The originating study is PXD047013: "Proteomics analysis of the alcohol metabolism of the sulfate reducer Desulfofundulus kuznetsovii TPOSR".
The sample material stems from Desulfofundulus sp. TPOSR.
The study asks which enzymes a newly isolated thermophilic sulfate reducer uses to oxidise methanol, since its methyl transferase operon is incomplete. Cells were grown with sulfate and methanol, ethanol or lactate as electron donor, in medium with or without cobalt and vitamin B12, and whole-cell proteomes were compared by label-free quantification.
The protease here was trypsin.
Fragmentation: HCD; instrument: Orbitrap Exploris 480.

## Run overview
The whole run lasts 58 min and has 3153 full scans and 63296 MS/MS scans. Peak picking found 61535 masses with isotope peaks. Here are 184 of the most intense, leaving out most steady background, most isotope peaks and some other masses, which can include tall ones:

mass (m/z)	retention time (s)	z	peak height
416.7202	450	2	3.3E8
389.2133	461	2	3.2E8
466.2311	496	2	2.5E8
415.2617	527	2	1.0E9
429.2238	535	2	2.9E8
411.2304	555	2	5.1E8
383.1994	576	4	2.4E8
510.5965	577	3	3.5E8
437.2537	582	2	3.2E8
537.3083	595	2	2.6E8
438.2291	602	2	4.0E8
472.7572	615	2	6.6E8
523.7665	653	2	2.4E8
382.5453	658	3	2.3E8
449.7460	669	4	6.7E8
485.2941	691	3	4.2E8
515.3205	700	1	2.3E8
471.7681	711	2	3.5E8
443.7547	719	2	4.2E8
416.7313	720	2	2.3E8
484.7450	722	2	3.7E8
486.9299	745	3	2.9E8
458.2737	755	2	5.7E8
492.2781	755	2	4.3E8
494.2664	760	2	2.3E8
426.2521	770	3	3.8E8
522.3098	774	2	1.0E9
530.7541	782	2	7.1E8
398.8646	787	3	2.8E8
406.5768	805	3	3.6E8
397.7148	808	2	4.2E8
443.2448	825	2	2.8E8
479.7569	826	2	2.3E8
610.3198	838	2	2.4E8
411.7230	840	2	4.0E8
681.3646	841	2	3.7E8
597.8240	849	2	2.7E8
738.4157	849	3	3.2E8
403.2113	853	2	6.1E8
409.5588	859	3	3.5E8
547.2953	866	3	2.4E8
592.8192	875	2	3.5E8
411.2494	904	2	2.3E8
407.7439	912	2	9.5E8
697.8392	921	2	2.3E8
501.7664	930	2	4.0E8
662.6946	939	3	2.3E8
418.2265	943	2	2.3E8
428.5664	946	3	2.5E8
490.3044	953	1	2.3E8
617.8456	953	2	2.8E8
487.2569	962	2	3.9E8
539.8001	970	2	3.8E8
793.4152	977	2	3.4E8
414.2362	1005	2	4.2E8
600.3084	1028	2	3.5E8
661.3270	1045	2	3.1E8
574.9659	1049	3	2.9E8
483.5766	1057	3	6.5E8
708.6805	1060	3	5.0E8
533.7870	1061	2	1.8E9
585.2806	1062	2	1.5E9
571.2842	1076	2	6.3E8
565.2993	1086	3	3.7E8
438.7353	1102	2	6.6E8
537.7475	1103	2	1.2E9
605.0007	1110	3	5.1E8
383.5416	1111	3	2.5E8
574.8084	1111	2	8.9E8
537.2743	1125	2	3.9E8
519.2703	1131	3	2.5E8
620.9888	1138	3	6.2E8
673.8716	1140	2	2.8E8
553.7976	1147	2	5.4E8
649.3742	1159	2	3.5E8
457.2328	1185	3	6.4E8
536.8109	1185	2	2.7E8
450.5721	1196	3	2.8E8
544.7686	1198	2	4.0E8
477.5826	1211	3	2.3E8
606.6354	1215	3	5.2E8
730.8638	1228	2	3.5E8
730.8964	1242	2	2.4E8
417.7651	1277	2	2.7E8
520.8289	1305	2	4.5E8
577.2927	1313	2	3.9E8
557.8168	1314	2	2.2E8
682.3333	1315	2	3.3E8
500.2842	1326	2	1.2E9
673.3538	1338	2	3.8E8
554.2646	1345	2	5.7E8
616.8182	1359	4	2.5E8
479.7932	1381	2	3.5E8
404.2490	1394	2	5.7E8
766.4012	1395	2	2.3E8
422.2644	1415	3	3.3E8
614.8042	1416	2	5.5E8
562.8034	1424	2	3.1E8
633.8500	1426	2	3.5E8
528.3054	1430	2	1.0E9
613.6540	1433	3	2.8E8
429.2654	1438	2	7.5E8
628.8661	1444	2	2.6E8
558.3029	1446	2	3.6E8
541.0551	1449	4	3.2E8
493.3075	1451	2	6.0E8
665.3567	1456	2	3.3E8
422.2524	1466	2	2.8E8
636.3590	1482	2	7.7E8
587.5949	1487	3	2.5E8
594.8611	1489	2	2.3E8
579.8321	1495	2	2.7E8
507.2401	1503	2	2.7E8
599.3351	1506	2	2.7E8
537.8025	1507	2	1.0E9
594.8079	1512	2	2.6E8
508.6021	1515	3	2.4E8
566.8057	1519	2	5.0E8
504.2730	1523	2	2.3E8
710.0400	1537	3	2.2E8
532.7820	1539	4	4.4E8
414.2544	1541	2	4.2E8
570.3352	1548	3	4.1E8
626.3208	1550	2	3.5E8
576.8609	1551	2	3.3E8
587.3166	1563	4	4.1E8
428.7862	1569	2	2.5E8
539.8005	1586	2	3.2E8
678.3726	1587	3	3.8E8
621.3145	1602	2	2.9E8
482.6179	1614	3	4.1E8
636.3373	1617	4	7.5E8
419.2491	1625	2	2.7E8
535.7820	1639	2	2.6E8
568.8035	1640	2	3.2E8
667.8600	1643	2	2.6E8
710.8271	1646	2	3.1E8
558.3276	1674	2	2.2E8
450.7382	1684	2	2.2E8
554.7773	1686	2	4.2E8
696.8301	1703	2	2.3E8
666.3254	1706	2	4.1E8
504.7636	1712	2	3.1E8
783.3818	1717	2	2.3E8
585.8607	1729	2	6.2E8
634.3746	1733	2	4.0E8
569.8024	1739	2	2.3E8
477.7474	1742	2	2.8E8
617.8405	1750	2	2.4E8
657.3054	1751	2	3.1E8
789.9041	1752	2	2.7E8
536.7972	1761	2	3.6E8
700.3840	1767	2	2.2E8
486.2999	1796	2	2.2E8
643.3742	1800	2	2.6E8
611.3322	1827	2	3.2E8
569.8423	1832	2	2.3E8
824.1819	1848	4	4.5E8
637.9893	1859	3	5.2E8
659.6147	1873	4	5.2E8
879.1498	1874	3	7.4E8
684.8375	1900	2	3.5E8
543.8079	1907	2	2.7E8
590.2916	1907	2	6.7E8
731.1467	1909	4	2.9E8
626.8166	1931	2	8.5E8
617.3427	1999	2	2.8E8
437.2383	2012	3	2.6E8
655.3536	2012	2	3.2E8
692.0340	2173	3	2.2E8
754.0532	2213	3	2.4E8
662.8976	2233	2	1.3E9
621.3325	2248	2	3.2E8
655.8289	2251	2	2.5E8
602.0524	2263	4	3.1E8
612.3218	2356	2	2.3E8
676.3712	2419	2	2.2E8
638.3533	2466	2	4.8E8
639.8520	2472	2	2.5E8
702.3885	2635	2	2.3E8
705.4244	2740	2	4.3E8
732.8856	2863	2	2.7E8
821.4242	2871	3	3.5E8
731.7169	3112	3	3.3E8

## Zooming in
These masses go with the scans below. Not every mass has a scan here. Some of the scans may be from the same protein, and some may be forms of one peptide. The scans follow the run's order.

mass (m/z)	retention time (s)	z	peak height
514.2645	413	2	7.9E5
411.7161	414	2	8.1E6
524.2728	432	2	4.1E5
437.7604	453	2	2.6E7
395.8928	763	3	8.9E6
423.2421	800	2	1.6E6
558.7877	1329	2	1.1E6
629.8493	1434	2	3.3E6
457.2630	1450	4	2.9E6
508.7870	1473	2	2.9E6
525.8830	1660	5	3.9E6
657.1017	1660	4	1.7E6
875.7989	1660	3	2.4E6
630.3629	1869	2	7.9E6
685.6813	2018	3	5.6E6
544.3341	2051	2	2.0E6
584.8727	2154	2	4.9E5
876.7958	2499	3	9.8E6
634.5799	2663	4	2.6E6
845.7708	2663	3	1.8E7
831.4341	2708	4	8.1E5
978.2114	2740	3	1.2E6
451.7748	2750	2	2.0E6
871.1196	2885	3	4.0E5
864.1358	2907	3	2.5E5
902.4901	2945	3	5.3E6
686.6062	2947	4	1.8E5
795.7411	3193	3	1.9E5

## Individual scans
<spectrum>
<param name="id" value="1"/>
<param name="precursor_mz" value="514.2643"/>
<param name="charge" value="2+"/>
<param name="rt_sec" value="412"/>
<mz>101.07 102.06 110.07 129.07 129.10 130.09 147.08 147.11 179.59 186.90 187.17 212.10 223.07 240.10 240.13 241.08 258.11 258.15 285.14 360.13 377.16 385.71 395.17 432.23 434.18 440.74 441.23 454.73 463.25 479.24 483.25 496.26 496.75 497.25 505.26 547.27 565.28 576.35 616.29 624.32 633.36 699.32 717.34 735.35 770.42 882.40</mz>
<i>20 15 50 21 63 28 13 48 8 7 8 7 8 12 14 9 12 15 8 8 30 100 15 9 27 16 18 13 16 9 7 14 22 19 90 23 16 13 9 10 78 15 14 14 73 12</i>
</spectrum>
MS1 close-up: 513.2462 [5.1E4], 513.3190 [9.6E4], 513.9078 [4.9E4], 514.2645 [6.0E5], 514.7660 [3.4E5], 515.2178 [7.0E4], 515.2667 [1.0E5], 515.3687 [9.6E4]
ID: EQHGLSTQK (0.99)
Protein: Helix-turn-helix (SAMN02745219_03016, A0A1M6L057, Desulfofundulus thermosubterraneus)
What each peak is: y1+ 147.11, y4+ 463.25, y5+ 576.35, y6+ 633.36, y7+ 770.42, y7++ 385.71, b2+ 258.11, b3+ 395.17, b5+ 565.28, y1-H2O+ 129.10, y1-NH3+ 130.09, y2-NH3+ 258.15, y8-H2O++ 440.74, y8-NH3++ 441.23, b2-H2O+ 240.10, b2-NH3+ 241.08, b3-H2O+ 377.16, b4-H2O+ 434.18, b5-H2O+ 547.27, b7-H2O+ 735.35, a1+ 102.06, p-H2O++ 505.26, imm(Q) 101.07, imm(H) 110.07

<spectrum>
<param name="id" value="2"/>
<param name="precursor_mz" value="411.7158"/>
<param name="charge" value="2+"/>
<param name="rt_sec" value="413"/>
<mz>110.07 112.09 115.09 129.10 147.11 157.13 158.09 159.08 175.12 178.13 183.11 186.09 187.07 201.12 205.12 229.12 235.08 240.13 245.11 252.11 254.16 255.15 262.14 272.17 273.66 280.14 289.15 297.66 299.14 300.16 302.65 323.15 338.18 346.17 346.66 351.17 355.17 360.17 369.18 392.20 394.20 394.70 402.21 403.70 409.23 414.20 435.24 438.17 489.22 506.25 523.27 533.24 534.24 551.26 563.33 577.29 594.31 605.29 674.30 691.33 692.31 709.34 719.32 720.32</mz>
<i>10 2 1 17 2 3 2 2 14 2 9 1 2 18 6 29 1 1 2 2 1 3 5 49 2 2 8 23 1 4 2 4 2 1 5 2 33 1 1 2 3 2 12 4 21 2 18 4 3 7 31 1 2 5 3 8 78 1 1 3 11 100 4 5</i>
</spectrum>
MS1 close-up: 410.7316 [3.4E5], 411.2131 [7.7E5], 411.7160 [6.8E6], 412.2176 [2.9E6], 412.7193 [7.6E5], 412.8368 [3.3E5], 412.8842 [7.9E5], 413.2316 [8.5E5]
ID: LDANHPR (0.99)
Protein: Uncharacterized 2Fe-2 and 4Fe-4S clusters-containing protein, contains DUF4445 domain (SAMN02745219_03404, A0A1M6MDG4, Desulfofundulus thermosubterraneus)
What each peak is: y1+ 175.12, y2+ 272.17, y3+ 409.23, y4+ 523.27, y4++ 262.14, y5+ 594.31, y5++ 297.66, y6+ 709.34, y6++ 355.17, b2+ 229.12, b3+ 300.16, b4+ 414.20, b5+ 551.26, y1-NH3+ 158.09, y2-H2O+ 254.16, y2-NH3+ 255.15, y3-NH3+ 392.20, y4-NH3+ 506.25, y5-NH3+ 577.29, y5-NH3++ 289.15, y6-H2O+ 691.33, y6-NH3+ 692.31, y6-H2O++ 346.17, y6-NH3++ 346.66, a2+ 201.12, int DA-CO 159.08, int AN 186.09, int DA 187.07, int NH 252.11, int ANH 323.15, int DANH 438.17, imm(H) 110.07, imm(R-NH3) 112.09

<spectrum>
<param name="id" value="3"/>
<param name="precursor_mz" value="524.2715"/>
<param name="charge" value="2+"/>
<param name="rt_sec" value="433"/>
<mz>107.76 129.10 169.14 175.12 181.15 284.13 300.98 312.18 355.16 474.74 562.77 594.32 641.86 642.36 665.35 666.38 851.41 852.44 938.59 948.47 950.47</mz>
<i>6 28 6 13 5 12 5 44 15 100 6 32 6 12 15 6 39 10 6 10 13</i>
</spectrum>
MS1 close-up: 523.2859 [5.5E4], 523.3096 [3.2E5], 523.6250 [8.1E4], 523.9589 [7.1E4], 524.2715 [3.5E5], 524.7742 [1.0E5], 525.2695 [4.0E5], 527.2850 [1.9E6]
ID: VPGEAPHQGR (0.90)
Protein: tRNA-Thr(GGU) m(6)t(6)A37 methyltransferase TsaA (SAMN02745219_00731, A0A1M6CQZ8, Desulfofundulus thermosubterraneus)
What each peak is: y1+ 175.12, y5+ 594.32, y6+ 665.35, y8+ 851.41, y9+ 948.47, y9++ 474.74, a2+ 169.14, int PGE 284.13, int PGEA 355.16

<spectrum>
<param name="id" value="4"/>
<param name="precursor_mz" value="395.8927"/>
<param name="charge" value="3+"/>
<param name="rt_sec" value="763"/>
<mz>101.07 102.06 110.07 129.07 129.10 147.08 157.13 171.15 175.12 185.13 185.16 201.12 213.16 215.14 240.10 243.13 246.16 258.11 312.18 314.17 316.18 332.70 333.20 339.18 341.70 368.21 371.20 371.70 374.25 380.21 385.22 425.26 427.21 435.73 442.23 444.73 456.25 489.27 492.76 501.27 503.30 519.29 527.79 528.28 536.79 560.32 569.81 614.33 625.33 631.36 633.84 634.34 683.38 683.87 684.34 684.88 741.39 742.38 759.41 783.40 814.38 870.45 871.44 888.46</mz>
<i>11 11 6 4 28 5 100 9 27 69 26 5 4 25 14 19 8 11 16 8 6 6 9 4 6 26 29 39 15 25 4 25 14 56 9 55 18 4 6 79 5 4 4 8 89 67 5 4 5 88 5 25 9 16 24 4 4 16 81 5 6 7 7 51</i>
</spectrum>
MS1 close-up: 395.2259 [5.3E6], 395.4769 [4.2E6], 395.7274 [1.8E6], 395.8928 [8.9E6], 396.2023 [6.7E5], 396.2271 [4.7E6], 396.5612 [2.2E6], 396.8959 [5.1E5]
ID: IALEQAGEKAR (0.99)
Protein: Bifunctional purine biosynthesis protein PurH (purH, A0A1M6IV41, Desulfofundulus thermosubterraneus)
What each peak is: y1+ 175.12, y2+ 246.16, y3+ 374.25, y4+ 503.30, y5+ 560.32, y6+ 631.36, y6++ 316.18, y7+ 759.41, y7++ 380.21, y8+ 888.46, y8++ 444.73, y9++ 501.27, y10++ 536.79, b2+ 185.13, b7+ 683.38, y6-NH3+ 614.33, y7-NH3+ 742.38, y7-H2O++ 371.20, y7-NH3++ 371.70, y8-H2O+ 870.45, y8-NH3+ 871.44, y8-H2O++ 435.73, y9-NH3++ 492.76, y10-H2O++ 527.79, y10-NH3++ 528.28, a2+ 157.13, int AG 129.07, int LE-CO 215.14, int EQ-H2O 240.10, int LE 243.13, int EQ 258.11, int ALE 314.17, int ALEQ 442.23, imm(Q) 101.07, imm(E) 102.06

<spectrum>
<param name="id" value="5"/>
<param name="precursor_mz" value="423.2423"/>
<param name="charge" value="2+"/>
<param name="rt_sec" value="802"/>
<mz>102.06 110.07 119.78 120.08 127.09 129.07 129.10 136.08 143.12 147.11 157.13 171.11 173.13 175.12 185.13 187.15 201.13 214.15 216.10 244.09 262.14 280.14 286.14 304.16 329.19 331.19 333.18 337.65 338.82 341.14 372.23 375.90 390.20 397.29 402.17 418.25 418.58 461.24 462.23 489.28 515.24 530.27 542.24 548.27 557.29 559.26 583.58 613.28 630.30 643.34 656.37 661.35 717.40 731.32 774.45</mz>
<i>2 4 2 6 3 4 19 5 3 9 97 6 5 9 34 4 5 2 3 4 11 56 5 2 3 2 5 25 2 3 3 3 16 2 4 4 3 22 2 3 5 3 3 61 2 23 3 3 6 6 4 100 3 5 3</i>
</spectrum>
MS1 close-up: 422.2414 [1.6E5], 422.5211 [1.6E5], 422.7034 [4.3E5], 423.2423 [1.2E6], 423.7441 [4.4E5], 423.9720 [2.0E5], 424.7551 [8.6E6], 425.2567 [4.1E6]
ID: AILSAGADK (0.99)
Protein: Imidazole glycerol phosphate synthase subunit HisF (hisF, A0A1M6IUI9, Desulfofundulus thermosubterraneus)
What each peak is: y1+ 147.11, y2+ 262.14, y3+ 333.18, y4+ 390.20, y5+ 461.24, y6+ 548.27, y7+ 661.35, y7++ 331.19, y8+ 774.45, b2+ 185.13, y1-H2O+ 129.10, y7-H2O+ 643.34, a2+ 157.13, int AG 129.07, int LS-CO 173.13, int LS 201.13, int SAG 216.10, int GAD 244.09

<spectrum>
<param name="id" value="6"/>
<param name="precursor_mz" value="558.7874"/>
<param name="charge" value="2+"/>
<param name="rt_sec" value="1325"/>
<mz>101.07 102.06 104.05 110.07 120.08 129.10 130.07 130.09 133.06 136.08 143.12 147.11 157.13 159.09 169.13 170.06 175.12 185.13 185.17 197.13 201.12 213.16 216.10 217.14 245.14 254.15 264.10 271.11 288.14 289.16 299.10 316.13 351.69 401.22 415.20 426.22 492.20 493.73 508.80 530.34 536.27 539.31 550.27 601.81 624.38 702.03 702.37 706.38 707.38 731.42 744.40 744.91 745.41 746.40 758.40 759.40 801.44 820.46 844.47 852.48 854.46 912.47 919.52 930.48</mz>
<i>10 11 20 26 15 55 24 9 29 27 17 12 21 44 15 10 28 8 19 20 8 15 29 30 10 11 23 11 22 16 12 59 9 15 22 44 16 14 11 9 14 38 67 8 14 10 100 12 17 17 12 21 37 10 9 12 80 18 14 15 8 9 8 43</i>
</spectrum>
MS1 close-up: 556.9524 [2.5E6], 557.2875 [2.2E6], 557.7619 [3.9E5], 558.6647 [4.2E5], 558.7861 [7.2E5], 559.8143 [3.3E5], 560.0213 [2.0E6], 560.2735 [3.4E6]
ID: WEVYIHGGR (0.99)
Protein: Imidazole glycerol phosphate synthase subunit HisF (hisF, A0A1M6IUI9, Desulfofundulus thermosubterraneus)
What each peak is: y1+ 175.12, y3+ 289.16, y4+ 426.22, y5+ 539.31, y6+ 702.37, y6++ 351.69, y7+ 801.44, y7++ 401.22, y8+ 930.48, b2+ 316.13, b3+ 415.20, y8-H2O+ 912.47, a2+ 288.14, p-NH3++ 550.27, imm(E) 102.06, imm(H) 110.07, imm(Y) 136.08, imm(W) 159.09

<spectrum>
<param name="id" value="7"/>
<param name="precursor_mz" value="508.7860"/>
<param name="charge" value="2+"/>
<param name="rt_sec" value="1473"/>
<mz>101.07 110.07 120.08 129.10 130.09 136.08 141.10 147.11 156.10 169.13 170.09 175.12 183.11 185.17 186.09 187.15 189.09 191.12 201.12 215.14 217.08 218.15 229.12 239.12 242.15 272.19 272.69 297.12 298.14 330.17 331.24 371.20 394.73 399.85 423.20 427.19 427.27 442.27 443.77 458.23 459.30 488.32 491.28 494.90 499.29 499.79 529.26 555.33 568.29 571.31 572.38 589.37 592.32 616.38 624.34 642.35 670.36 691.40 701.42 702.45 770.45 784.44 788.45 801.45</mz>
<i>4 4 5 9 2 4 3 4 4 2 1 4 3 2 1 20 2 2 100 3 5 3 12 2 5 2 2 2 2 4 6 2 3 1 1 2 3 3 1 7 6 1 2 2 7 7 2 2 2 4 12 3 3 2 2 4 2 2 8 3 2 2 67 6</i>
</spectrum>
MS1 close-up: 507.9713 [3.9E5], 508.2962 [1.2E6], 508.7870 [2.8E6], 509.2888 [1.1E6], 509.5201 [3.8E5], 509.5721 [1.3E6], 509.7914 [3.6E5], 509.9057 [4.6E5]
ID: DISEIQLAK (0.99)
Protein: Uncharacterized 2Fe-2 and 4Fe-4S clusters-containing protein, contains DUF4445 domain (SAMN02745219_03404, A0A1M6MDG4, Desulfofundulus thermosubterraneus)
What each peak is: y1+ 147.11, y2+ 218.15, y3+ 331.24, y4+ 459.30, y5+ 572.38, y6+ 701.42, y7+ 788.45, y7++ 394.73, b2+ 229.12, y1-H2O+ 129.10, y1-NH3+ 130.09, y4-NH3+ 442.27, y7-H2O+ 770.45, b3-H2O+ 298.14, b4-H2O+ 427.19, a2+ 201.12, p-H2O++ 499.79, int SE-CO 189.09, int SE 217.08, int IQ 242.15, int ISE 330.17, int EIQ 371.20, int SEIQ 458.23, imm(Q) 101.07

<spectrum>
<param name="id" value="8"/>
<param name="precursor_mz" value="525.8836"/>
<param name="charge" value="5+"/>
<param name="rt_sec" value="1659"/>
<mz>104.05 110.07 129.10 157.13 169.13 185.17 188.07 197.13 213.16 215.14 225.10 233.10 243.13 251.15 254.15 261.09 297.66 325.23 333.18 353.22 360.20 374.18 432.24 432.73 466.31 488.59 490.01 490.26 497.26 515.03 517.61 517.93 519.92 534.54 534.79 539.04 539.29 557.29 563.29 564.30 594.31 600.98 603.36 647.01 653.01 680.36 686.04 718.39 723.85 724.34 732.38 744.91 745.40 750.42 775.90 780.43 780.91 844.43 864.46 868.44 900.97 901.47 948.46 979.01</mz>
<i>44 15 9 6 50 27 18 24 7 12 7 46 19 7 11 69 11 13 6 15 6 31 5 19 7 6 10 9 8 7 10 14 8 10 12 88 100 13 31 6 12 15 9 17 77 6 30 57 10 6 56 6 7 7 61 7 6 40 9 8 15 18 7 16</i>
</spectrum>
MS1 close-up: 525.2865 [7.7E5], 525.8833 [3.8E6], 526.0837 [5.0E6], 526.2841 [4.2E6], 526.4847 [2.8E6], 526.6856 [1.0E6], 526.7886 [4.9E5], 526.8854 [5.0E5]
ID: MELVPVGVIHSPYRVPGEAPHQGR (0.99)
Protein: tRNA-Thr(GGU) m(6)t(6)A37 methyltransferase TsaA (SAMN02745219_00731, A0A1M6CQZ8, Desulfofundulus thermosubterraneus)
What each peak is: y3+ 360.20, y4+ 497.26, y5+ 594.31, y5++ 297.66, y6++ 333.18, y9+ 948.46, y13++ 732.38, y13+++ 488.59, y14++ 775.90, y14+++ 517.61, y15++ 844.43, y15+++ 563.29, y16++ 900.97, y16+++ 600.98, y18++ 979.01, y18+++ 653.01, y19+++ 686.04, y20+++ 718.39, b2+ 261.09, b3+ 374.18, a2+ 233.10, int VP-CO 169.13, int LV-CO 185.17, int VP 197.13, int LV 213.16, int EL-CO 215.14, int HS 225.10, int EL 243.13, int IH 251.15, int PVG 254.15, int VPVG 353.22, int PVGVI 466.31, imm(M) 104.05, imm(H) 110.07, y14+++ 13C 517.93, y16++ 13C 901.47

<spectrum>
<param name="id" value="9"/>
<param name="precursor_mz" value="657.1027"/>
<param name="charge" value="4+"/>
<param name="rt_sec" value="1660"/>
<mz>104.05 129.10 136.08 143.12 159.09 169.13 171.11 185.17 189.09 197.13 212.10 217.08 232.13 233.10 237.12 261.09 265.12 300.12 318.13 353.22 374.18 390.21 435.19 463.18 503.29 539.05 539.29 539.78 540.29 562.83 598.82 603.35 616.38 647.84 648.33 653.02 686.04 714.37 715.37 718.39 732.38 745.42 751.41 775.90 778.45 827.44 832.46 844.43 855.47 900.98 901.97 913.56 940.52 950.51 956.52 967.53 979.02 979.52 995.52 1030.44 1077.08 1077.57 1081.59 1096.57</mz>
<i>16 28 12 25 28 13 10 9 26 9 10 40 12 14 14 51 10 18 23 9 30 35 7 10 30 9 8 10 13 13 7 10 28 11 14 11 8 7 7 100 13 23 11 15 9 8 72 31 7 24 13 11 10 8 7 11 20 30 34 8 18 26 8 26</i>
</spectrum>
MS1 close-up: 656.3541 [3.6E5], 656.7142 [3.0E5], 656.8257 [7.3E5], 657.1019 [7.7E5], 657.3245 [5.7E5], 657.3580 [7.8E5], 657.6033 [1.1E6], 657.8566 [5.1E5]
The same neutral mass as scan 8, at another charge and at about the same time. Shared peaks include that scan's y13++, y14++, y15++, y16++, y18++, y18+++, y19+++ and y20+++.
ID: MELVPVGVIHSPYRVPGEAPHQGR (0.90)
Protein: tRNA-Thr(GGU) m(6)t(6)A37 methyltransferase TsaA (SAMN02745219_00731, A0A1M6CQZ8, Desulfofundulus thermosubterraneus)
What each peak is: y13++ 732.38, y14++ 775.90, y15++ 844.43, y16++ 900.98, y17++ 950.51, y18++ 979.02, y18+++ 653.02, y19+++ 686.04, y20++ 1077.08, y20+++ 718.39, y21+++ 751.41, b2+ 261.09, b3+ 374.18, a2+ 233.10, int VPVG 353.22, imm(M) 104.05, imm(Y) 136.08, y18++ 13C 979.52, y20++ 13C 1077.57
Probably mixed in: SETYSELLSAGR, charge 2, m/z 656.83; its peaks: b2+ 217.08, b3+ 318.13, y4+ 390.21, y5+ 503.29, y6+ 616.38, y7+ 745.42, y8+ 832.46, y9+ 995.52, y10+ 1096.57

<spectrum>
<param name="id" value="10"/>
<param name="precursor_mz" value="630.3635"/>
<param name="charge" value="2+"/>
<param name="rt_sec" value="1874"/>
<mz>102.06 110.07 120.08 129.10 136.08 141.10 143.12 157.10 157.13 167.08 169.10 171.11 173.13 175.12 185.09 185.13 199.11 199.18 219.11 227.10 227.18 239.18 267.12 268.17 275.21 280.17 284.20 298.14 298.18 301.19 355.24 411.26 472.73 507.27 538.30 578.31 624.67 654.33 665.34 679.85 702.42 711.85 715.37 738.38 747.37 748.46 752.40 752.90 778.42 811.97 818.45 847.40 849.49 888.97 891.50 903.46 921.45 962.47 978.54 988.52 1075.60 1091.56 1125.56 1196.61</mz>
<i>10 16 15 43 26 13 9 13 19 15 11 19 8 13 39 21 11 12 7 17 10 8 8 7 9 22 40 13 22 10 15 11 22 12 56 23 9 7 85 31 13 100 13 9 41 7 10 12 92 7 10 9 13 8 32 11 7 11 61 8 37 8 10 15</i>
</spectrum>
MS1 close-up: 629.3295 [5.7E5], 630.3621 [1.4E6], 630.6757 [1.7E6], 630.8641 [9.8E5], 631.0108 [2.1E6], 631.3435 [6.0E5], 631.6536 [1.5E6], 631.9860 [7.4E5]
ID: IAPSILSANFAR (0.99)
Protein: Ribulose-phosphate 3-epimerase (rpe, A0A1M6BNN0, Desulfofundulus thermosubterraneus)
What each peak is: y1+ 175.12, y4+ 507.27, y5+ 578.31, y6+ 665.34, y7+ 778.42, y8+ 891.50, y9+ 978.54, y10+ 1075.60, y10++ 538.30, b2+ 185.13, b9-H2O+ 849.49, a2+ 157.13, int PSI-H2O 280.17, int PSI 298.18, int PSIL 411.26, imm(F) 120.08

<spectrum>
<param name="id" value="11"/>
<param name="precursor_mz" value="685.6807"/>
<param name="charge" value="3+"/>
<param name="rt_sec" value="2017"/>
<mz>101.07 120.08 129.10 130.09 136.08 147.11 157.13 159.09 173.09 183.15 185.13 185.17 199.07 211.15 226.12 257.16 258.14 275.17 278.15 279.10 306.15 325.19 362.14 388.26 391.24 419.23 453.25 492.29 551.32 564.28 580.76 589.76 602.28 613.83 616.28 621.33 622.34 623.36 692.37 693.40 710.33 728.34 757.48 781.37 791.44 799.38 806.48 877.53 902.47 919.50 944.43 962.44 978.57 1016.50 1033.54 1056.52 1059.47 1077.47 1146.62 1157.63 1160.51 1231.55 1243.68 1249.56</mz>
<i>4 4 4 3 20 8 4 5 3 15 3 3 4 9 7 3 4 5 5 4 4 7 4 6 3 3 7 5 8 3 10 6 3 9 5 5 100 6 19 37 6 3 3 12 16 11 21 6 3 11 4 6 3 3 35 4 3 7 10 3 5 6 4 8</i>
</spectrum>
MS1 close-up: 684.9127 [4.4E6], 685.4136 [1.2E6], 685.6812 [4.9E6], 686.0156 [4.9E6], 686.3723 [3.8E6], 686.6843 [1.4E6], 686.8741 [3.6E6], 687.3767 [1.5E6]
ID: EAFAHTAAYDTAIAAYLQK (0.99)
Protein: Bifunctional purine biosynthesis protein PurH (purH, A0A1M6IV41, Desulfofundulus thermosubterraneus)
What each peak is: y1+ 147.11, y2+ 275.17, y3+ 388.26, y4+ 551.32, y6+ 693.40, y7+ 806.48, y9+ 978.57, b7+ 728.34, b8+ 799.38, b9+ 962.44, b10+ 1077.47, b11++ 589.76, b12+ 1249.56, y1-H2O+ 129.10, y1-NH3+ 130.09, y2-H2O+ 257.16, y2-NH3+ 258.14, b7-H2O+ 710.33, b8-H2O+ 781.37, b9-H2O+ 944.43, b10-H2O+ 1059.47, b11-H2O+ 1160.51, b11-H2O++ 580.76, b12-H2O+ 1231.55, b12-H2O++ 616.28, a2+ 173.09, int AI-CO 157.13, int AI 185.13, int YD 279.10, int AAY 306.15, int IAAY 419.23, imm(Q) 101.07, imm(F) 120.08, imm(Y) 136.08
Probably mixed in: GAPLNQVAETLMK, charge 2, m/z 686.37; its peaks: b3+ 226.12, y2+ 278.15, y3+ 391.24, b5+ 453.25, y4+ 492.29, y5+ 621.33, y6+ 692.37, y7+ 791.44, y8+ 919.50, y9+ 1033.54, y10+ 1146.62, y11+ 1243.68

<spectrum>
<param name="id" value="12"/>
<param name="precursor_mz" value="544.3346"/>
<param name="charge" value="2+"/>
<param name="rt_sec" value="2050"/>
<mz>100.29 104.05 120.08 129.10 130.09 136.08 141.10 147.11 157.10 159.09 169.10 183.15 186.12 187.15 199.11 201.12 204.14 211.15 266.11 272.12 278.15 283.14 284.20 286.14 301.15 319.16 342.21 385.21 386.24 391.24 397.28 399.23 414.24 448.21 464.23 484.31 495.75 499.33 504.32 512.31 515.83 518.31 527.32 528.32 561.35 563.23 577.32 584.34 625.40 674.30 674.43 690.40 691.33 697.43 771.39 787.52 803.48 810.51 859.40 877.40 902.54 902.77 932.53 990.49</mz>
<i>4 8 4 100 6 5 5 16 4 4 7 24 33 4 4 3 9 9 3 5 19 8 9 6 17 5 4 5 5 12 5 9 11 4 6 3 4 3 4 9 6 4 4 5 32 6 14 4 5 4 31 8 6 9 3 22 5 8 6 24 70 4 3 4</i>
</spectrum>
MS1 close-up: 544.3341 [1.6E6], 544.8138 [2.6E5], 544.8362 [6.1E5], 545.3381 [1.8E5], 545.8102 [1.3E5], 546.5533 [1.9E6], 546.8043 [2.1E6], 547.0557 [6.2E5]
ID: GKDLLGLLMK (0.99)
Protein: Looped-hinge helix DNA binding domain-containing protein, AbrB family (SAMN02745219_00239, A0A1M6AQT2, Desulfofundulus thermosubterraneus)
What each peak is: y1+ 147.11, y2+ 278.15, y3+ 391.24, y4+ 504.32, y5+ 561.35, y6+ 674.43, y7+ 787.52, y8+ 902.54, y9++ 515.83, b2+ 186.12, b3+ 301.15, b4+ 414.24, b5+ 527.32, b6+ 584.34, b7+ 697.43, b8+ 810.51, y1-H2O+ 129.10, y1-NH3+ 130.09, b2-NH3+ 169.10, b3-H2O+ 283.14, a4+ 386.24, a5+ 499.33, int LLG 284.20, int DLL 342.21, int LLGL 397.28, imm(M) 104.05
Probably mixed in: GVELIIGMTR, charge 2, m/z 544.81; its peaks: b2+ 157.10, b3+ 286.14, b4+ 399.23, y4+ 464.23, b5+ 512.31, y5+ 577.32, b6+ 625.40, y6+ 690.40, y7+ 803.48, y8+ 932.53

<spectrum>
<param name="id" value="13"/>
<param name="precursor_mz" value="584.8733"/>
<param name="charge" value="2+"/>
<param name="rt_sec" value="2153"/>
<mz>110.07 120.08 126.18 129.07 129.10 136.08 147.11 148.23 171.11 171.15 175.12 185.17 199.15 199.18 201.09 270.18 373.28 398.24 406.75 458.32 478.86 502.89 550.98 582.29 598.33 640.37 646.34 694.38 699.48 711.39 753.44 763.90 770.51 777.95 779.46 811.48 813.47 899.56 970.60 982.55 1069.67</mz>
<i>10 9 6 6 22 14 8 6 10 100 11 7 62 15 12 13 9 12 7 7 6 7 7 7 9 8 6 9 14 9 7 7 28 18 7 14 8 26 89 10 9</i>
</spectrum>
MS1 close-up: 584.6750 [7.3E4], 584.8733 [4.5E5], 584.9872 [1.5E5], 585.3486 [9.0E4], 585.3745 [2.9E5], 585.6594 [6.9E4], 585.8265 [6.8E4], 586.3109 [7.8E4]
ID: VVAEALNVLLK (0.98)
Protein: MoxR-like ATPase (SAMN02745219_03078, A0A1M6L803, Desulfofundulus thermosubterraneus)
What each peak is: y1+ 147.11, y3+ 373.28, y6+ 699.48, y7+ 770.51, y8+ 899.56, y9+ 970.60, y10+ 1069.67, b2+ 199.15, b3+ 270.18, y1-H2O+ 129.10, a2+ 171.15, int VA 171.11, int AE 201.09, int ALNV 398.24

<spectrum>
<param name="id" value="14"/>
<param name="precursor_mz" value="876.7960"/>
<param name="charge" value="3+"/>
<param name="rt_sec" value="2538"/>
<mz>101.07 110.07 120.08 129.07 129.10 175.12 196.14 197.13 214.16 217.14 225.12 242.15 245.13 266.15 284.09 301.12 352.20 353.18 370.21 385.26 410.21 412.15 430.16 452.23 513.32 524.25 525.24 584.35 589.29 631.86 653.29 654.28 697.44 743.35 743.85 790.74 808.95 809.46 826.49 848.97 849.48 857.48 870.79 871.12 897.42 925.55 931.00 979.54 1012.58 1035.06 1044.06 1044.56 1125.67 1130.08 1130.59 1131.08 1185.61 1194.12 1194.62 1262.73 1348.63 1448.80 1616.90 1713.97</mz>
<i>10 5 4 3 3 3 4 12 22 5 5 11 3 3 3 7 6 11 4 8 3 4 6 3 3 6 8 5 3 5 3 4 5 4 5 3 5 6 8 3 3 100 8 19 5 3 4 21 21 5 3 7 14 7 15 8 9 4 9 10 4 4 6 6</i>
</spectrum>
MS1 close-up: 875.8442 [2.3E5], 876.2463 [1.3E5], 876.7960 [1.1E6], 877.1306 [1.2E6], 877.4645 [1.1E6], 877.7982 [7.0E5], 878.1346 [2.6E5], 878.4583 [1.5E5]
ID: QIQGDEPFPPAWHISVELAQPLR (0.99)
Protein: Bifunctional purine biosynthesis protein PurH (purH, A0A1M6IV41, Desulfofundulus thermosubterraneus)
What each peak is: y1+ 175.12, y3+ 385.26, y4+ 513.32, y5+ 584.35, y6+ 697.44, y7+ 826.49, y8+ 925.55, y9+ 1012.58, y10+ 1125.67, y11+ 1262.73, y11++ 631.86, y12+ 1448.80, y14+ 1616.90, y14++ 808.95, y15+ 1713.97, y15++ 857.48, y16++ 931.00, y17++ 979.54, y18++ 1044.06, y20++ 1130.08, y21++ 1194.12, b2+ 242.15, b3+ 370.21, y7-NH3+ 809.46, y15-NH3++ 848.97, y18-H2O++ 1035.06, y21-NH3++ 1185.61, b2-NH3+ 225.12, b3-H2O+ 352.20, b3-NH3+ 353.18, b4-NH3+ 410.21, b5-H2O+ 524.25, b5-NH3+ 525.24, b6-H2O+ 653.29, b6-NH3+ 654.28, b8-H2O+ 897.42, b12-H2O+ 1348.63, b13-H2O++ 743.35, b13-NH3++ 743.85, a1+ 101.07, a2+ 214.16, p-H2O+++ 870.79, p-NH3+++ 871.12, int PF-CO 217.14, int PF 245.13, int PPA 266.15, int QGD 301.12, int QGDE 430.16, int PPAW 452.23, int PPAWH 589.29, imm(H) 110.07, imm(F) 120.08, y18++ 13C 1044.56, y21++ 13C 1194.62

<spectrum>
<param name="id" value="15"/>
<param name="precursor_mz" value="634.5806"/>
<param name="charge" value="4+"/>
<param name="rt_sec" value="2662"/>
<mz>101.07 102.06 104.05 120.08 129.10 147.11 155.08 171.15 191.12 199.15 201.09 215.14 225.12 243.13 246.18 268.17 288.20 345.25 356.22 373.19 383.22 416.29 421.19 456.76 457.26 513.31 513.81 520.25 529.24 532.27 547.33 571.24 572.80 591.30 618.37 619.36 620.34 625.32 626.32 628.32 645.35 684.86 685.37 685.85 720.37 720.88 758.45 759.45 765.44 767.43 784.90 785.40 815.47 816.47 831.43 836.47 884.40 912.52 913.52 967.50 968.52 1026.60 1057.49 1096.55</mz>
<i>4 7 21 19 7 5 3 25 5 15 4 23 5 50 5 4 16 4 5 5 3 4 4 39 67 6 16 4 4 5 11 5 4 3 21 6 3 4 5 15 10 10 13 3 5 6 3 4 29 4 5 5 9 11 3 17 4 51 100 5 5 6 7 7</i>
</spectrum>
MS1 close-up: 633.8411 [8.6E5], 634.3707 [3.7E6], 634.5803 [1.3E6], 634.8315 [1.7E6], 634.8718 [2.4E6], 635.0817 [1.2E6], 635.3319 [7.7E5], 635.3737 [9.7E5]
ID: VVTEKQPSEEQLAEMAFAMAVVK (0.99)
Protein: Bifunctional purine biosynthesis protein PurH (purH, A0A1M6IV41, Desulfofundulus thermosubterraneus)
What each peak is: y1+ 147.11, y2+ 246.18, y3+ 345.25, y4+ 416.29, y5+ 547.33, y6+ 618.37, y7+ 765.44, y7++ 383.22, y8+ 836.47, y9+ 967.50, y10+ 1096.55, b2+ 199.15, b11++ 628.32, b12++ 684.86, b13++ 720.37, b14++ 784.90, y1-H2O+ 129.10, a2+ 171.15, int AMAV 373.19, int MAFA 421.19, int PSEEQ 571.24, imm(Q) 101.07, imm(E) 102.06, imm(M) 104.05, imm(F) 120.08, b13++ 13C 720.88, b14++ 13C 785.40
Probably mixed in: ELLPGLLEDLR, charge 2, m/z 634.37; its peaks: b2+ 243.13, y2+ 288.20, b3+ 356.22, y4+ 532.27, y6+ 758.45, y7+ 815.47, y8+ 912.52

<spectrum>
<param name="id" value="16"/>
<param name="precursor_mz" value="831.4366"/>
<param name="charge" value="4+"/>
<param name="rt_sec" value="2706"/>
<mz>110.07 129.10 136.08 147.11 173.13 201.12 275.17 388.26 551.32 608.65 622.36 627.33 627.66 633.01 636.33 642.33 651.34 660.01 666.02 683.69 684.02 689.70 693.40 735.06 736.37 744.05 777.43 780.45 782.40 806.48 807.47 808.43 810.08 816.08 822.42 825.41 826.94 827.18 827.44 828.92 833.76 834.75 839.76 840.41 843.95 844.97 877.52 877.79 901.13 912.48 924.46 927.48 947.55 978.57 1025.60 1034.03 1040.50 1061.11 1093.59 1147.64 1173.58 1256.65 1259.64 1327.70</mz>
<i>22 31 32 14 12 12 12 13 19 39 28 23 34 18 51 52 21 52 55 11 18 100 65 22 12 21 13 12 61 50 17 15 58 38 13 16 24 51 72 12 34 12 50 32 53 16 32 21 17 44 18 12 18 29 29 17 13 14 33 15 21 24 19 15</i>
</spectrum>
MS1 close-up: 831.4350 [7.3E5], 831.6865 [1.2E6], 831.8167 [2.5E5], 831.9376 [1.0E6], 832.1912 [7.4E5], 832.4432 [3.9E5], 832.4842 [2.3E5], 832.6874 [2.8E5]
Compared with scan 11, this peptide measures about 1267.70 Da heavier. The peaks in common include that scan's y1+, y2+, y3+, y4+, y6+, y7+ and y9+.
ID: VSDDLRLELAREAFAHTAAYDTAIAAYLQK (0.99)
Protein: Bifunctional purine biosynthesis protein PurH (purH, A0A1M6IV41, Desulfofundulus thermosubterraneus)
What each peak is: y1+ 147.11, y2+ 275.17, y3+ 388.26, y4+ 551.32, y5+ 622.36, y6+ 693.40, y7+ 806.48, y8+ 877.52, y9+ 978.57, y10+ 1093.59, y11+ 1256.65, y12+ 1327.70, b14++ 808.43, b15++ 843.95, b16++ 912.48, b16+++ 608.65, b17+++ 642.33, b18+++ 666.02, b19++ 1034.03, b19+++ 689.70, b20+++ 744.05, b21+++ 782.40, b22+++ 816.08, b23+++ 839.76, b25+++ 901.13, y1-H2O+ 129.10, p-H2O++++ 826.94, p-NH3++++ 827.18, imm(H) 110.07, imm(Y) 136.08, p-NH3++++ 13C 827.44

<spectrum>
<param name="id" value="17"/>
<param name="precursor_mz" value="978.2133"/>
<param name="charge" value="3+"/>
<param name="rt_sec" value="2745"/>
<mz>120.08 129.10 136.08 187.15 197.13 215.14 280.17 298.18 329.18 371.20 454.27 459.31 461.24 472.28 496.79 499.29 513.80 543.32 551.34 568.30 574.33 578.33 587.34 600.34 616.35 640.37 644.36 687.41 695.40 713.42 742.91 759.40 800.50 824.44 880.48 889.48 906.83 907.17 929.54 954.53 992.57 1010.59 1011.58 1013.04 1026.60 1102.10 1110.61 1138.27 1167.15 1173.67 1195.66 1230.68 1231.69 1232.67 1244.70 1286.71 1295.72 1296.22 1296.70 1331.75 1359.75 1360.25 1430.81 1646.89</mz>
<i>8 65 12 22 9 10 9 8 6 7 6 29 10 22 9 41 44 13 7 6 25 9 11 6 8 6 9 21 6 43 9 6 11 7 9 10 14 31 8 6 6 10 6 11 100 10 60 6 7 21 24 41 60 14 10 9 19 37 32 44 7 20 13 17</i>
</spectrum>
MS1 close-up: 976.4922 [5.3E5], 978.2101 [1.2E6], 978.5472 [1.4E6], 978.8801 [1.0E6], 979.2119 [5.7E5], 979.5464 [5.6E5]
ID: TLKEAGLPVTYISEVTGFPEILDGRVK (0.99)
Protein: Bifunctional purine biosynthesis protein PurH (purH, A0A1M6IV41, Desulfofundulus thermosubterraneus)
What each peak is: y4+ 459.31, y5+ 574.33, y6+ 687.41, y7+ 800.50, y8+ 929.54, y9+ 1026.60, y9++ 513.80, y11+ 1230.68, y12+ 1331.75, y13+ 1430.81, y15+ 1646.89, y20++ 1110.61, y21++ 1167.15, y22++ 1195.66, y24++ 1295.72, y25++ 1359.75, y25+++ 906.83, b2+ 215.14, b4+ 472.28, b5+ 543.32, b6+ 600.34, b7+ 713.42, b10+ 1010.59, b11+ 1173.67, b11++ 587.34, b12+ 1286.71, b17++ 880.48, y1-H2O+ 129.10, y20-NH3++ 1102.10, b2-H2O+ 197.13, b4-H2O+ 454.27, b7-H2O+ 695.40, b10-H2O+ 992.57, b10-H2O++ 496.79, b11-H2O++ 578.33, b14-H2O++ 742.91, a2+ 187.15, int PVT-H2O 280.17, int PVT 298.18, int KEA 329.18, int EAGL 371.20, int PVTY 461.24, int PEILD 568.30, imm(F) 120.08, imm(Y) 136.08, y25+++ 13C 907.17, y11+ 13C 1231.69, y24++ 13C 1296.22, y25++ 13C 1360.25

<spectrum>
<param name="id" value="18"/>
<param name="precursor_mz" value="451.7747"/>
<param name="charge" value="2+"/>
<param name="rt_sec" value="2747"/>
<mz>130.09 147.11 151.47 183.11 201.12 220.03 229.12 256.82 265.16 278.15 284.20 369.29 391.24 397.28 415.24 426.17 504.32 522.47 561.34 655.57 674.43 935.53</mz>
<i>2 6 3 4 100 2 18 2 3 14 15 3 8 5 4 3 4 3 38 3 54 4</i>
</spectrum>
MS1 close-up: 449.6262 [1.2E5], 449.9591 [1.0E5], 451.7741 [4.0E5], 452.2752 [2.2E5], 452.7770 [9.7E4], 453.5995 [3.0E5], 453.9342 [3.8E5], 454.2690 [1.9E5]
Relative to scan 12, the neutral mass is about 185.12 Da lighter. Recurring here: that scan's y1+, y2+, y3+, y4+, y5+ and y6+. Moved by the same mass: that scan's b4+ to 229.12 (b2+ here).
ID: DLLGLLMK (0.99)
Protein: Looped-hinge helix DNA binding domain-containing protein, AbrB family (SAMN02745219_00239, A0A1M6AQT2, Desulfofundulus thermosubterraneus)
What each peak is: y1+ 147.11, y2+ 278.15, y3+ 391.24, y4+ 504.32, y5+ 561.34, y6+ 674.43, b2+ 229.12, y1-NH3+ 130.09, a2+ 201.12, int LLG 284.20, int LLGL 397.28, int GLLM 415.24

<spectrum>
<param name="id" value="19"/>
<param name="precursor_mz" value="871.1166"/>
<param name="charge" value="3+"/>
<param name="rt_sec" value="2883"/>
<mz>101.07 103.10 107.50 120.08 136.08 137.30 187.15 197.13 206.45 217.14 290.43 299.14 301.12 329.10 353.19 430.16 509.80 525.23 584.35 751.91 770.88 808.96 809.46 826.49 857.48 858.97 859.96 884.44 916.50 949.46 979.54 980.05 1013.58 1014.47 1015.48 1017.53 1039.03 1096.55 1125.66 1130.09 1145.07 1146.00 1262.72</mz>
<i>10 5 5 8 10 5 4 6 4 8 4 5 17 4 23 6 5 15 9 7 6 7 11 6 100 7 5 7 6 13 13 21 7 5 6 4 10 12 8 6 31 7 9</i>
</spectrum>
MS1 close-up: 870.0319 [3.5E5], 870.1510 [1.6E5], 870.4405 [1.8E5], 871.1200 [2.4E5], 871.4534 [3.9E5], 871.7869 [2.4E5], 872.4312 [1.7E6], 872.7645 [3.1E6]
Against scan 14, this peptide measures about 17.04 Da lighter. Recurring here: scan 14's y5+, y7+, y10+, y11+, y14++, y15++, y17++ and y20++.
ID: [Gln->pyro-Glu]-QIQGDEPFPPAWHISVELAQPLR (0.90)
Protein: Bifunctional purine biosynthesis protein PurH (purH, A0A1M6IV41, Desulfofundulus thermosubterraneus)
What each peak is: y5+ 584.35, y7+ 826.49, y10+ 1125.66, y11+ 1262.72, y14++ 808.96, y15++ 857.48, y17++ 979.54, y20++ 1130.09, b3+ 353.19, b5+ 525.23, y7-NH3+ 809.46, y13-NH3++ 751.91, b16-H2O++ 884.44, b17-NH3++ 949.46, a2+ 197.13, int QGD 301.12, int QGDE 430.16, imm(Q) 101.07, imm(F) 120.08, y17++ 13C 980.05

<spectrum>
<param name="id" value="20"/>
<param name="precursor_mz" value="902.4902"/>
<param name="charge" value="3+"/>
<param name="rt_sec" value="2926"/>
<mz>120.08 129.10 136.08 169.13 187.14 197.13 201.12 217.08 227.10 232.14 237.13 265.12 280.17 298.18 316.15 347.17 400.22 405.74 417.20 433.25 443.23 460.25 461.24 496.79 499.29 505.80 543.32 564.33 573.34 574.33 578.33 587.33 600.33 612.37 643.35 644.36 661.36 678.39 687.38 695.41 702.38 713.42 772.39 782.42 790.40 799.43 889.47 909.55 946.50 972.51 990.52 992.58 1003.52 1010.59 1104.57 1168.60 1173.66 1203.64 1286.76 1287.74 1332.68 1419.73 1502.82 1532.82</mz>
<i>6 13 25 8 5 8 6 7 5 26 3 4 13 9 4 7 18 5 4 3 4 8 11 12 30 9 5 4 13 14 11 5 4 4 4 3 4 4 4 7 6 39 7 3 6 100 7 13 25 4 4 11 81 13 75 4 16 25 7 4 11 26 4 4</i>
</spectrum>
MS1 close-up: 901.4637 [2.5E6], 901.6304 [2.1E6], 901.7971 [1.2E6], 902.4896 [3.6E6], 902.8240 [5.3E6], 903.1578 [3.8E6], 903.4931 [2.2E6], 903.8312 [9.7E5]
Relative to scan 17, the neutral mass is about 227.17 Da lighter. Recurring here: scan 17's b5+, b6+, b7+, b10+, b11+ and b11++. Shifted by that mass: scan 17's y4+ to 232.14 (y2+ here), y6+ to 460.25 (y4+ here), y7+ to 573.34 (y5+ here), y8+ to 702.38 (y6+ here), y9+ to 799.43 (y7+ here).
ID: TLKEAGLPVTYISEVTGFPEILDGR (0.99)
Protein: Bifunctional purine biosynthesis protein PurH (purH, A0A1M6IV41, Desulfofundulus thermosubterraneus)
What each peak is: y2+ 232.14, y3+ 347.17, y4+ 460.25, y5+ 573.34, y6+ 702.38, y7+ 799.43, y7++ 400.22, y8+ 946.50, y9+ 1003.52, y10+ 1104.57, y11+ 1203.64, y12+ 1332.68, y13+ 1419.73, y14+ 1532.82, b5+ 543.32, b6+ 600.33, b7+ 713.42, b8++ 405.74, b9+ 909.55, b10+ 1010.59, b10++ 505.80, b11+ 1173.66, b11++ 587.33, b12+ 1286.76, b13++ 687.38, b14+ 1502.82, y4-NH3+ 443.23, b2-H2O+ 197.13, b7-H2O+ 695.41, b10-H2O+ 992.58, b10-H2O++ 496.79, b11-H2O++ 578.33, b13-H2O++ 678.39, a2+ 187.14, int VT 201.12, int SE 217.08, int PE 227.10, int TY-CO 237.13, int TY 265.12, int PVT-H2O 280.17, int PVT 298.18, int SEV 316.15, int PVTY 461.24, int PVTYI 574.33, int PVTYIS 661.36, imm(F) 120.08, imm(Y) 136.08

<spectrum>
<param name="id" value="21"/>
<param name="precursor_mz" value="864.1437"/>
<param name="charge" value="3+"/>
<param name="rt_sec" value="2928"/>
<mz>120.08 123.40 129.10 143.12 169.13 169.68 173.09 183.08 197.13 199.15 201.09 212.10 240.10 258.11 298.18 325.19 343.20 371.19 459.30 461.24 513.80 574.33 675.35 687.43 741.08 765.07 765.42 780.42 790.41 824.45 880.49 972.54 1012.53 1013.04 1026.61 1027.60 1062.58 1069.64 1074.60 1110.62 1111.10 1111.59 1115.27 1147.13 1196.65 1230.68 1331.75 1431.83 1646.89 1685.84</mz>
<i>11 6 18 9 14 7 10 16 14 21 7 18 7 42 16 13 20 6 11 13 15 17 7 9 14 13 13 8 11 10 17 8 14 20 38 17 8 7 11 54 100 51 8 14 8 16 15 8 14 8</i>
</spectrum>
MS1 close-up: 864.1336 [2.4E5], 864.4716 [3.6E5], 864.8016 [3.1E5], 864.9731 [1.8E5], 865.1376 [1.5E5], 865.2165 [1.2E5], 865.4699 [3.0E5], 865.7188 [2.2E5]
Relative to scan 17, the neutral mass is about 342.21 Da lighter. The peaks in common include scan 17's y5+, y6+, y9+, y9++, y11+, y12+, y15+ and y20++.
ID: EAGLPVTYISEVTGFPEILDGRVK (0.90)
Protein: Bifunctional purine biosynthesis protein PurH (purH, A0A1M6IV41, Desulfofundulus thermosubterraneus)
What each peak is: y4+ 459.30, y5+ 574.33, y6+ 687.43, y9+ 1026.61, y9++ 513.80, y11+ 1230.68, y12+ 1331.75, y14++ 780.42, y15+ 1646.89, y16++ 880.49, y18++ 1012.53, y20++ 1110.62, b2+ 201.09, b3+ 258.11, b4+ 371.19, y1-H2O+ 129.10, b2-H2O+ 183.08, b3-H2O+ 240.10, a2+ 173.09, a4+ 343.20, int PVT 298.18, int PVTY 461.24, imm(F) 120.08, y18++ 13C 1013.04

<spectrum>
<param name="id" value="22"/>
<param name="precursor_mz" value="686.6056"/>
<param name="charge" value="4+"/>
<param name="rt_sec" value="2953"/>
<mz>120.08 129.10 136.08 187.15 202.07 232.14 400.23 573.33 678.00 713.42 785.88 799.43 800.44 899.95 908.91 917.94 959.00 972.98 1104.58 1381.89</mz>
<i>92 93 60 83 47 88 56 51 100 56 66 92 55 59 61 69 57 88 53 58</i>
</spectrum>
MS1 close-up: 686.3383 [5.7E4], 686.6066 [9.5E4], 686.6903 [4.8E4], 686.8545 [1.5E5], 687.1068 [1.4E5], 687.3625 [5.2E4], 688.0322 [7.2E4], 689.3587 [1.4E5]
ID: TLKEAGLPVTYISEVTGFPEILDGR, carrying a calcium ion in place of two protons (+37.947 Da) at an undetermined site (0.40)
Protein: Bifunctional purine biosynthesis protein PurH (purH, A0A1M6IV41, Desulfofundulus thermosubterraneus), if the peptide is right
What each peak is: y2+ 232.14, y5+ 573.33, y7+ 799.43, y7++ 400.23, y10+ 1104.58, y14++ 785.88, y16++ 917.94, b7+ 713.42, b18++ 972.98, y16-H2O++ 908.91, a2+ 187.15, imm(F) 120.08, imm(Y) 136.08

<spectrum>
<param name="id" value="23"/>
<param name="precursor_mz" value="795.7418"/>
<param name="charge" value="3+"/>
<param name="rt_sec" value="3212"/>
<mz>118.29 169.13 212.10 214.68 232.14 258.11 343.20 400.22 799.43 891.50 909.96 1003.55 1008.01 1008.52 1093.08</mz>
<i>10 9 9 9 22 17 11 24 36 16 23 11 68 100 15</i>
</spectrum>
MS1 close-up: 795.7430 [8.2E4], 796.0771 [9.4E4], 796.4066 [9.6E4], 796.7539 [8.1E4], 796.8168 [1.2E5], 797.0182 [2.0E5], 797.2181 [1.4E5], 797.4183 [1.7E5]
ID: EAGLPVTYISEVTGFPEILDGR, carrying a sodium ion in place of a proton (+21.982 Da) at an undetermined site (0.40)
Protein: Bifunctional purine biosynthesis protein PurH (purH, A0A1M6IV41, Desulfofundulus thermosubterraneus), if the peptide is right
What each peak is: y2+ 232.14, y7+ 799.43, y7++ 400.22, y9+ 1003.55, y16++ 909.96, y18++ 1008.01, y20++ 1093.08, b3+ 258.11, y18++ 13C 1008.52

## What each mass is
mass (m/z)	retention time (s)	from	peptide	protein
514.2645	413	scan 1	EQHGLSTQK	Helix-turn-helix (A0A1M6L057)
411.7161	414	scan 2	LDANHPR	Uncharacterized 2Fe-2 and 4Fe-4S clusters-containing protein, contains DUF4445 domain (A0A1M6MDG4)
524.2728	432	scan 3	VPGEAPHQGR	tRNA-Thr(GGU) m(6)t(6)A37 methyltransferase TsaA (A0A1M6CQZ8)
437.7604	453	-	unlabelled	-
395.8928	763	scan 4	IALEQAGEKAR	purH
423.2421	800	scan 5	AILSAGADK	hisF
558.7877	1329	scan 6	WEVYIHGGR	hisF
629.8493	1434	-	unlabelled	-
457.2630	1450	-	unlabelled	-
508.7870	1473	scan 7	DISEIQLAK	Uncharacterized 2Fe-2 and 4Fe-4S clusters-containing protein, contains DUF4445 domain (A0A1M6MDG4)
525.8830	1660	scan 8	MELVPVGVIHSPYRVPGEAPHQGR	tRNA-Thr(GGU) m(6)t(6)A37 methyltransferase TsaA (A0A1M6CQZ8)
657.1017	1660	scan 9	MELVPVGVIHSPYRVPGEAPHQGR	tRNA-Thr(GGU) m(6)t(6)A37 methyltransferase TsaA (A0A1M6CQZ8)
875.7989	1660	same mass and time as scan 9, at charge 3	MELVPVGVIHSPYRVPGEAPHQGR	tRNA-Thr(GGU) m(6)t(6)A37 methyltransferase TsaA (A0A1M6CQZ8)
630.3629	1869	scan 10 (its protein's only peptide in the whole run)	IAPSILSANFAR	rpe (rests on one peptide)
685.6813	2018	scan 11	EAFAHTAAYDTAIAAYLQK	purH
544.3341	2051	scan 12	GKDLLGLLMK	Looped-hinge helix DNA binding domain-containing protein, AbrB family (A0A1M6AQT2)
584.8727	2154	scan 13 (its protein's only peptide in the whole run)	VVAEALNVLLK	MoxR-like ATPase (A0A1M6L803) (rests on one peptide)
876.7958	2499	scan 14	QIQGDEPFPPAWHISVELAQPLR	purH
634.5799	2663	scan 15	VVTEKQPSEEQLAEMAFAMAVVK	purH
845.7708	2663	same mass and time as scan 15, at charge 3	VVTEKQPSEEQLAEMAFAMAVVK	purH
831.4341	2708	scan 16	VSDDLRLELAREAFAHTAAYDTAIAAYLQK	purH
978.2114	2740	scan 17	TLKEAGLPVTYISEVTGFPEILDGRVK	purH
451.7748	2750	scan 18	DLLGLLMK	Looped-hinge helix DNA binding domain-containing protein, AbrB family (A0A1M6AQT2)
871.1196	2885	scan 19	[Gln->pyro-Glu]-QIQGDEPFPPAWHISVELAQPLR	purH
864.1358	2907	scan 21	EAGLPVTYISEVTGFPEILDGRVK	purH
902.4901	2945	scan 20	TLKEAGLPVTYISEVTGFPEILDGR	purH
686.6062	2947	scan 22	TLKEAGLPVTYISEVTGFPEILDGR + a calcium ion in place of two protons (+37.947 Da) (site open) (only a guess)	purH, if the peptide is right
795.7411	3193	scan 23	EAGLPVTYISEVTGFPEILDGR and a sodium ion in place of a proton (+21.982 Da), position not fixed by the fragments (only a guess)	purH, if the peptide is right

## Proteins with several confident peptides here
- Scans 2 and 7: 2 peptides of Uncharacterized 2Fe-2 and 4Fe-4S clusters-containing protein, contains DUF4445 domain (SAMN02745219_03404, A0A1M6MDG4, Desulfofundulus thermosubterraneus). These scans cover residues 457-463 and 495-503 of its 610 residues.
- Scans 3, 8 and 9: 2 peptides of tRNA-Thr(GGU) m(6)t(6)A37 methyltransferase TsaA (SAMN02745219_00731, A0A1M6CQZ8, Desulfofundulus thermosubterraneus). These scans cover residues 1-24 of its 95 residues.
- Scans 4, 11, 14, 15, 16, 17, 19, 20 and 21: 8 peptides of Bifunctional purine biosynthesis protein PurH (purH, A0A1M6IV41, Desulfofundulus thermosubterraneus). These scans cover residues 36-62, 159-211, 387-409 and 440-450 of its 510 residues. Scans 22 and 23 may belong here too.
- Scans 5 and 6: 2 peptides of Imidazole glycerol phosphate synthase subunit HisF (hisF, A0A1M6IUI9, Desulfofundulus thermosubterraneus). These scans cover residues 91-99 and 139-147 of its 254 residues.
- Scans 12 and 18: 2 peptides of Looped-hinge helix DNA binding domain-containing protein, AbrB family (SAMN02745219_00239, A0A1M6AQT2, Desulfofundulus thermosubterraneus). These scans cover residues 63-72 of its 82 residues.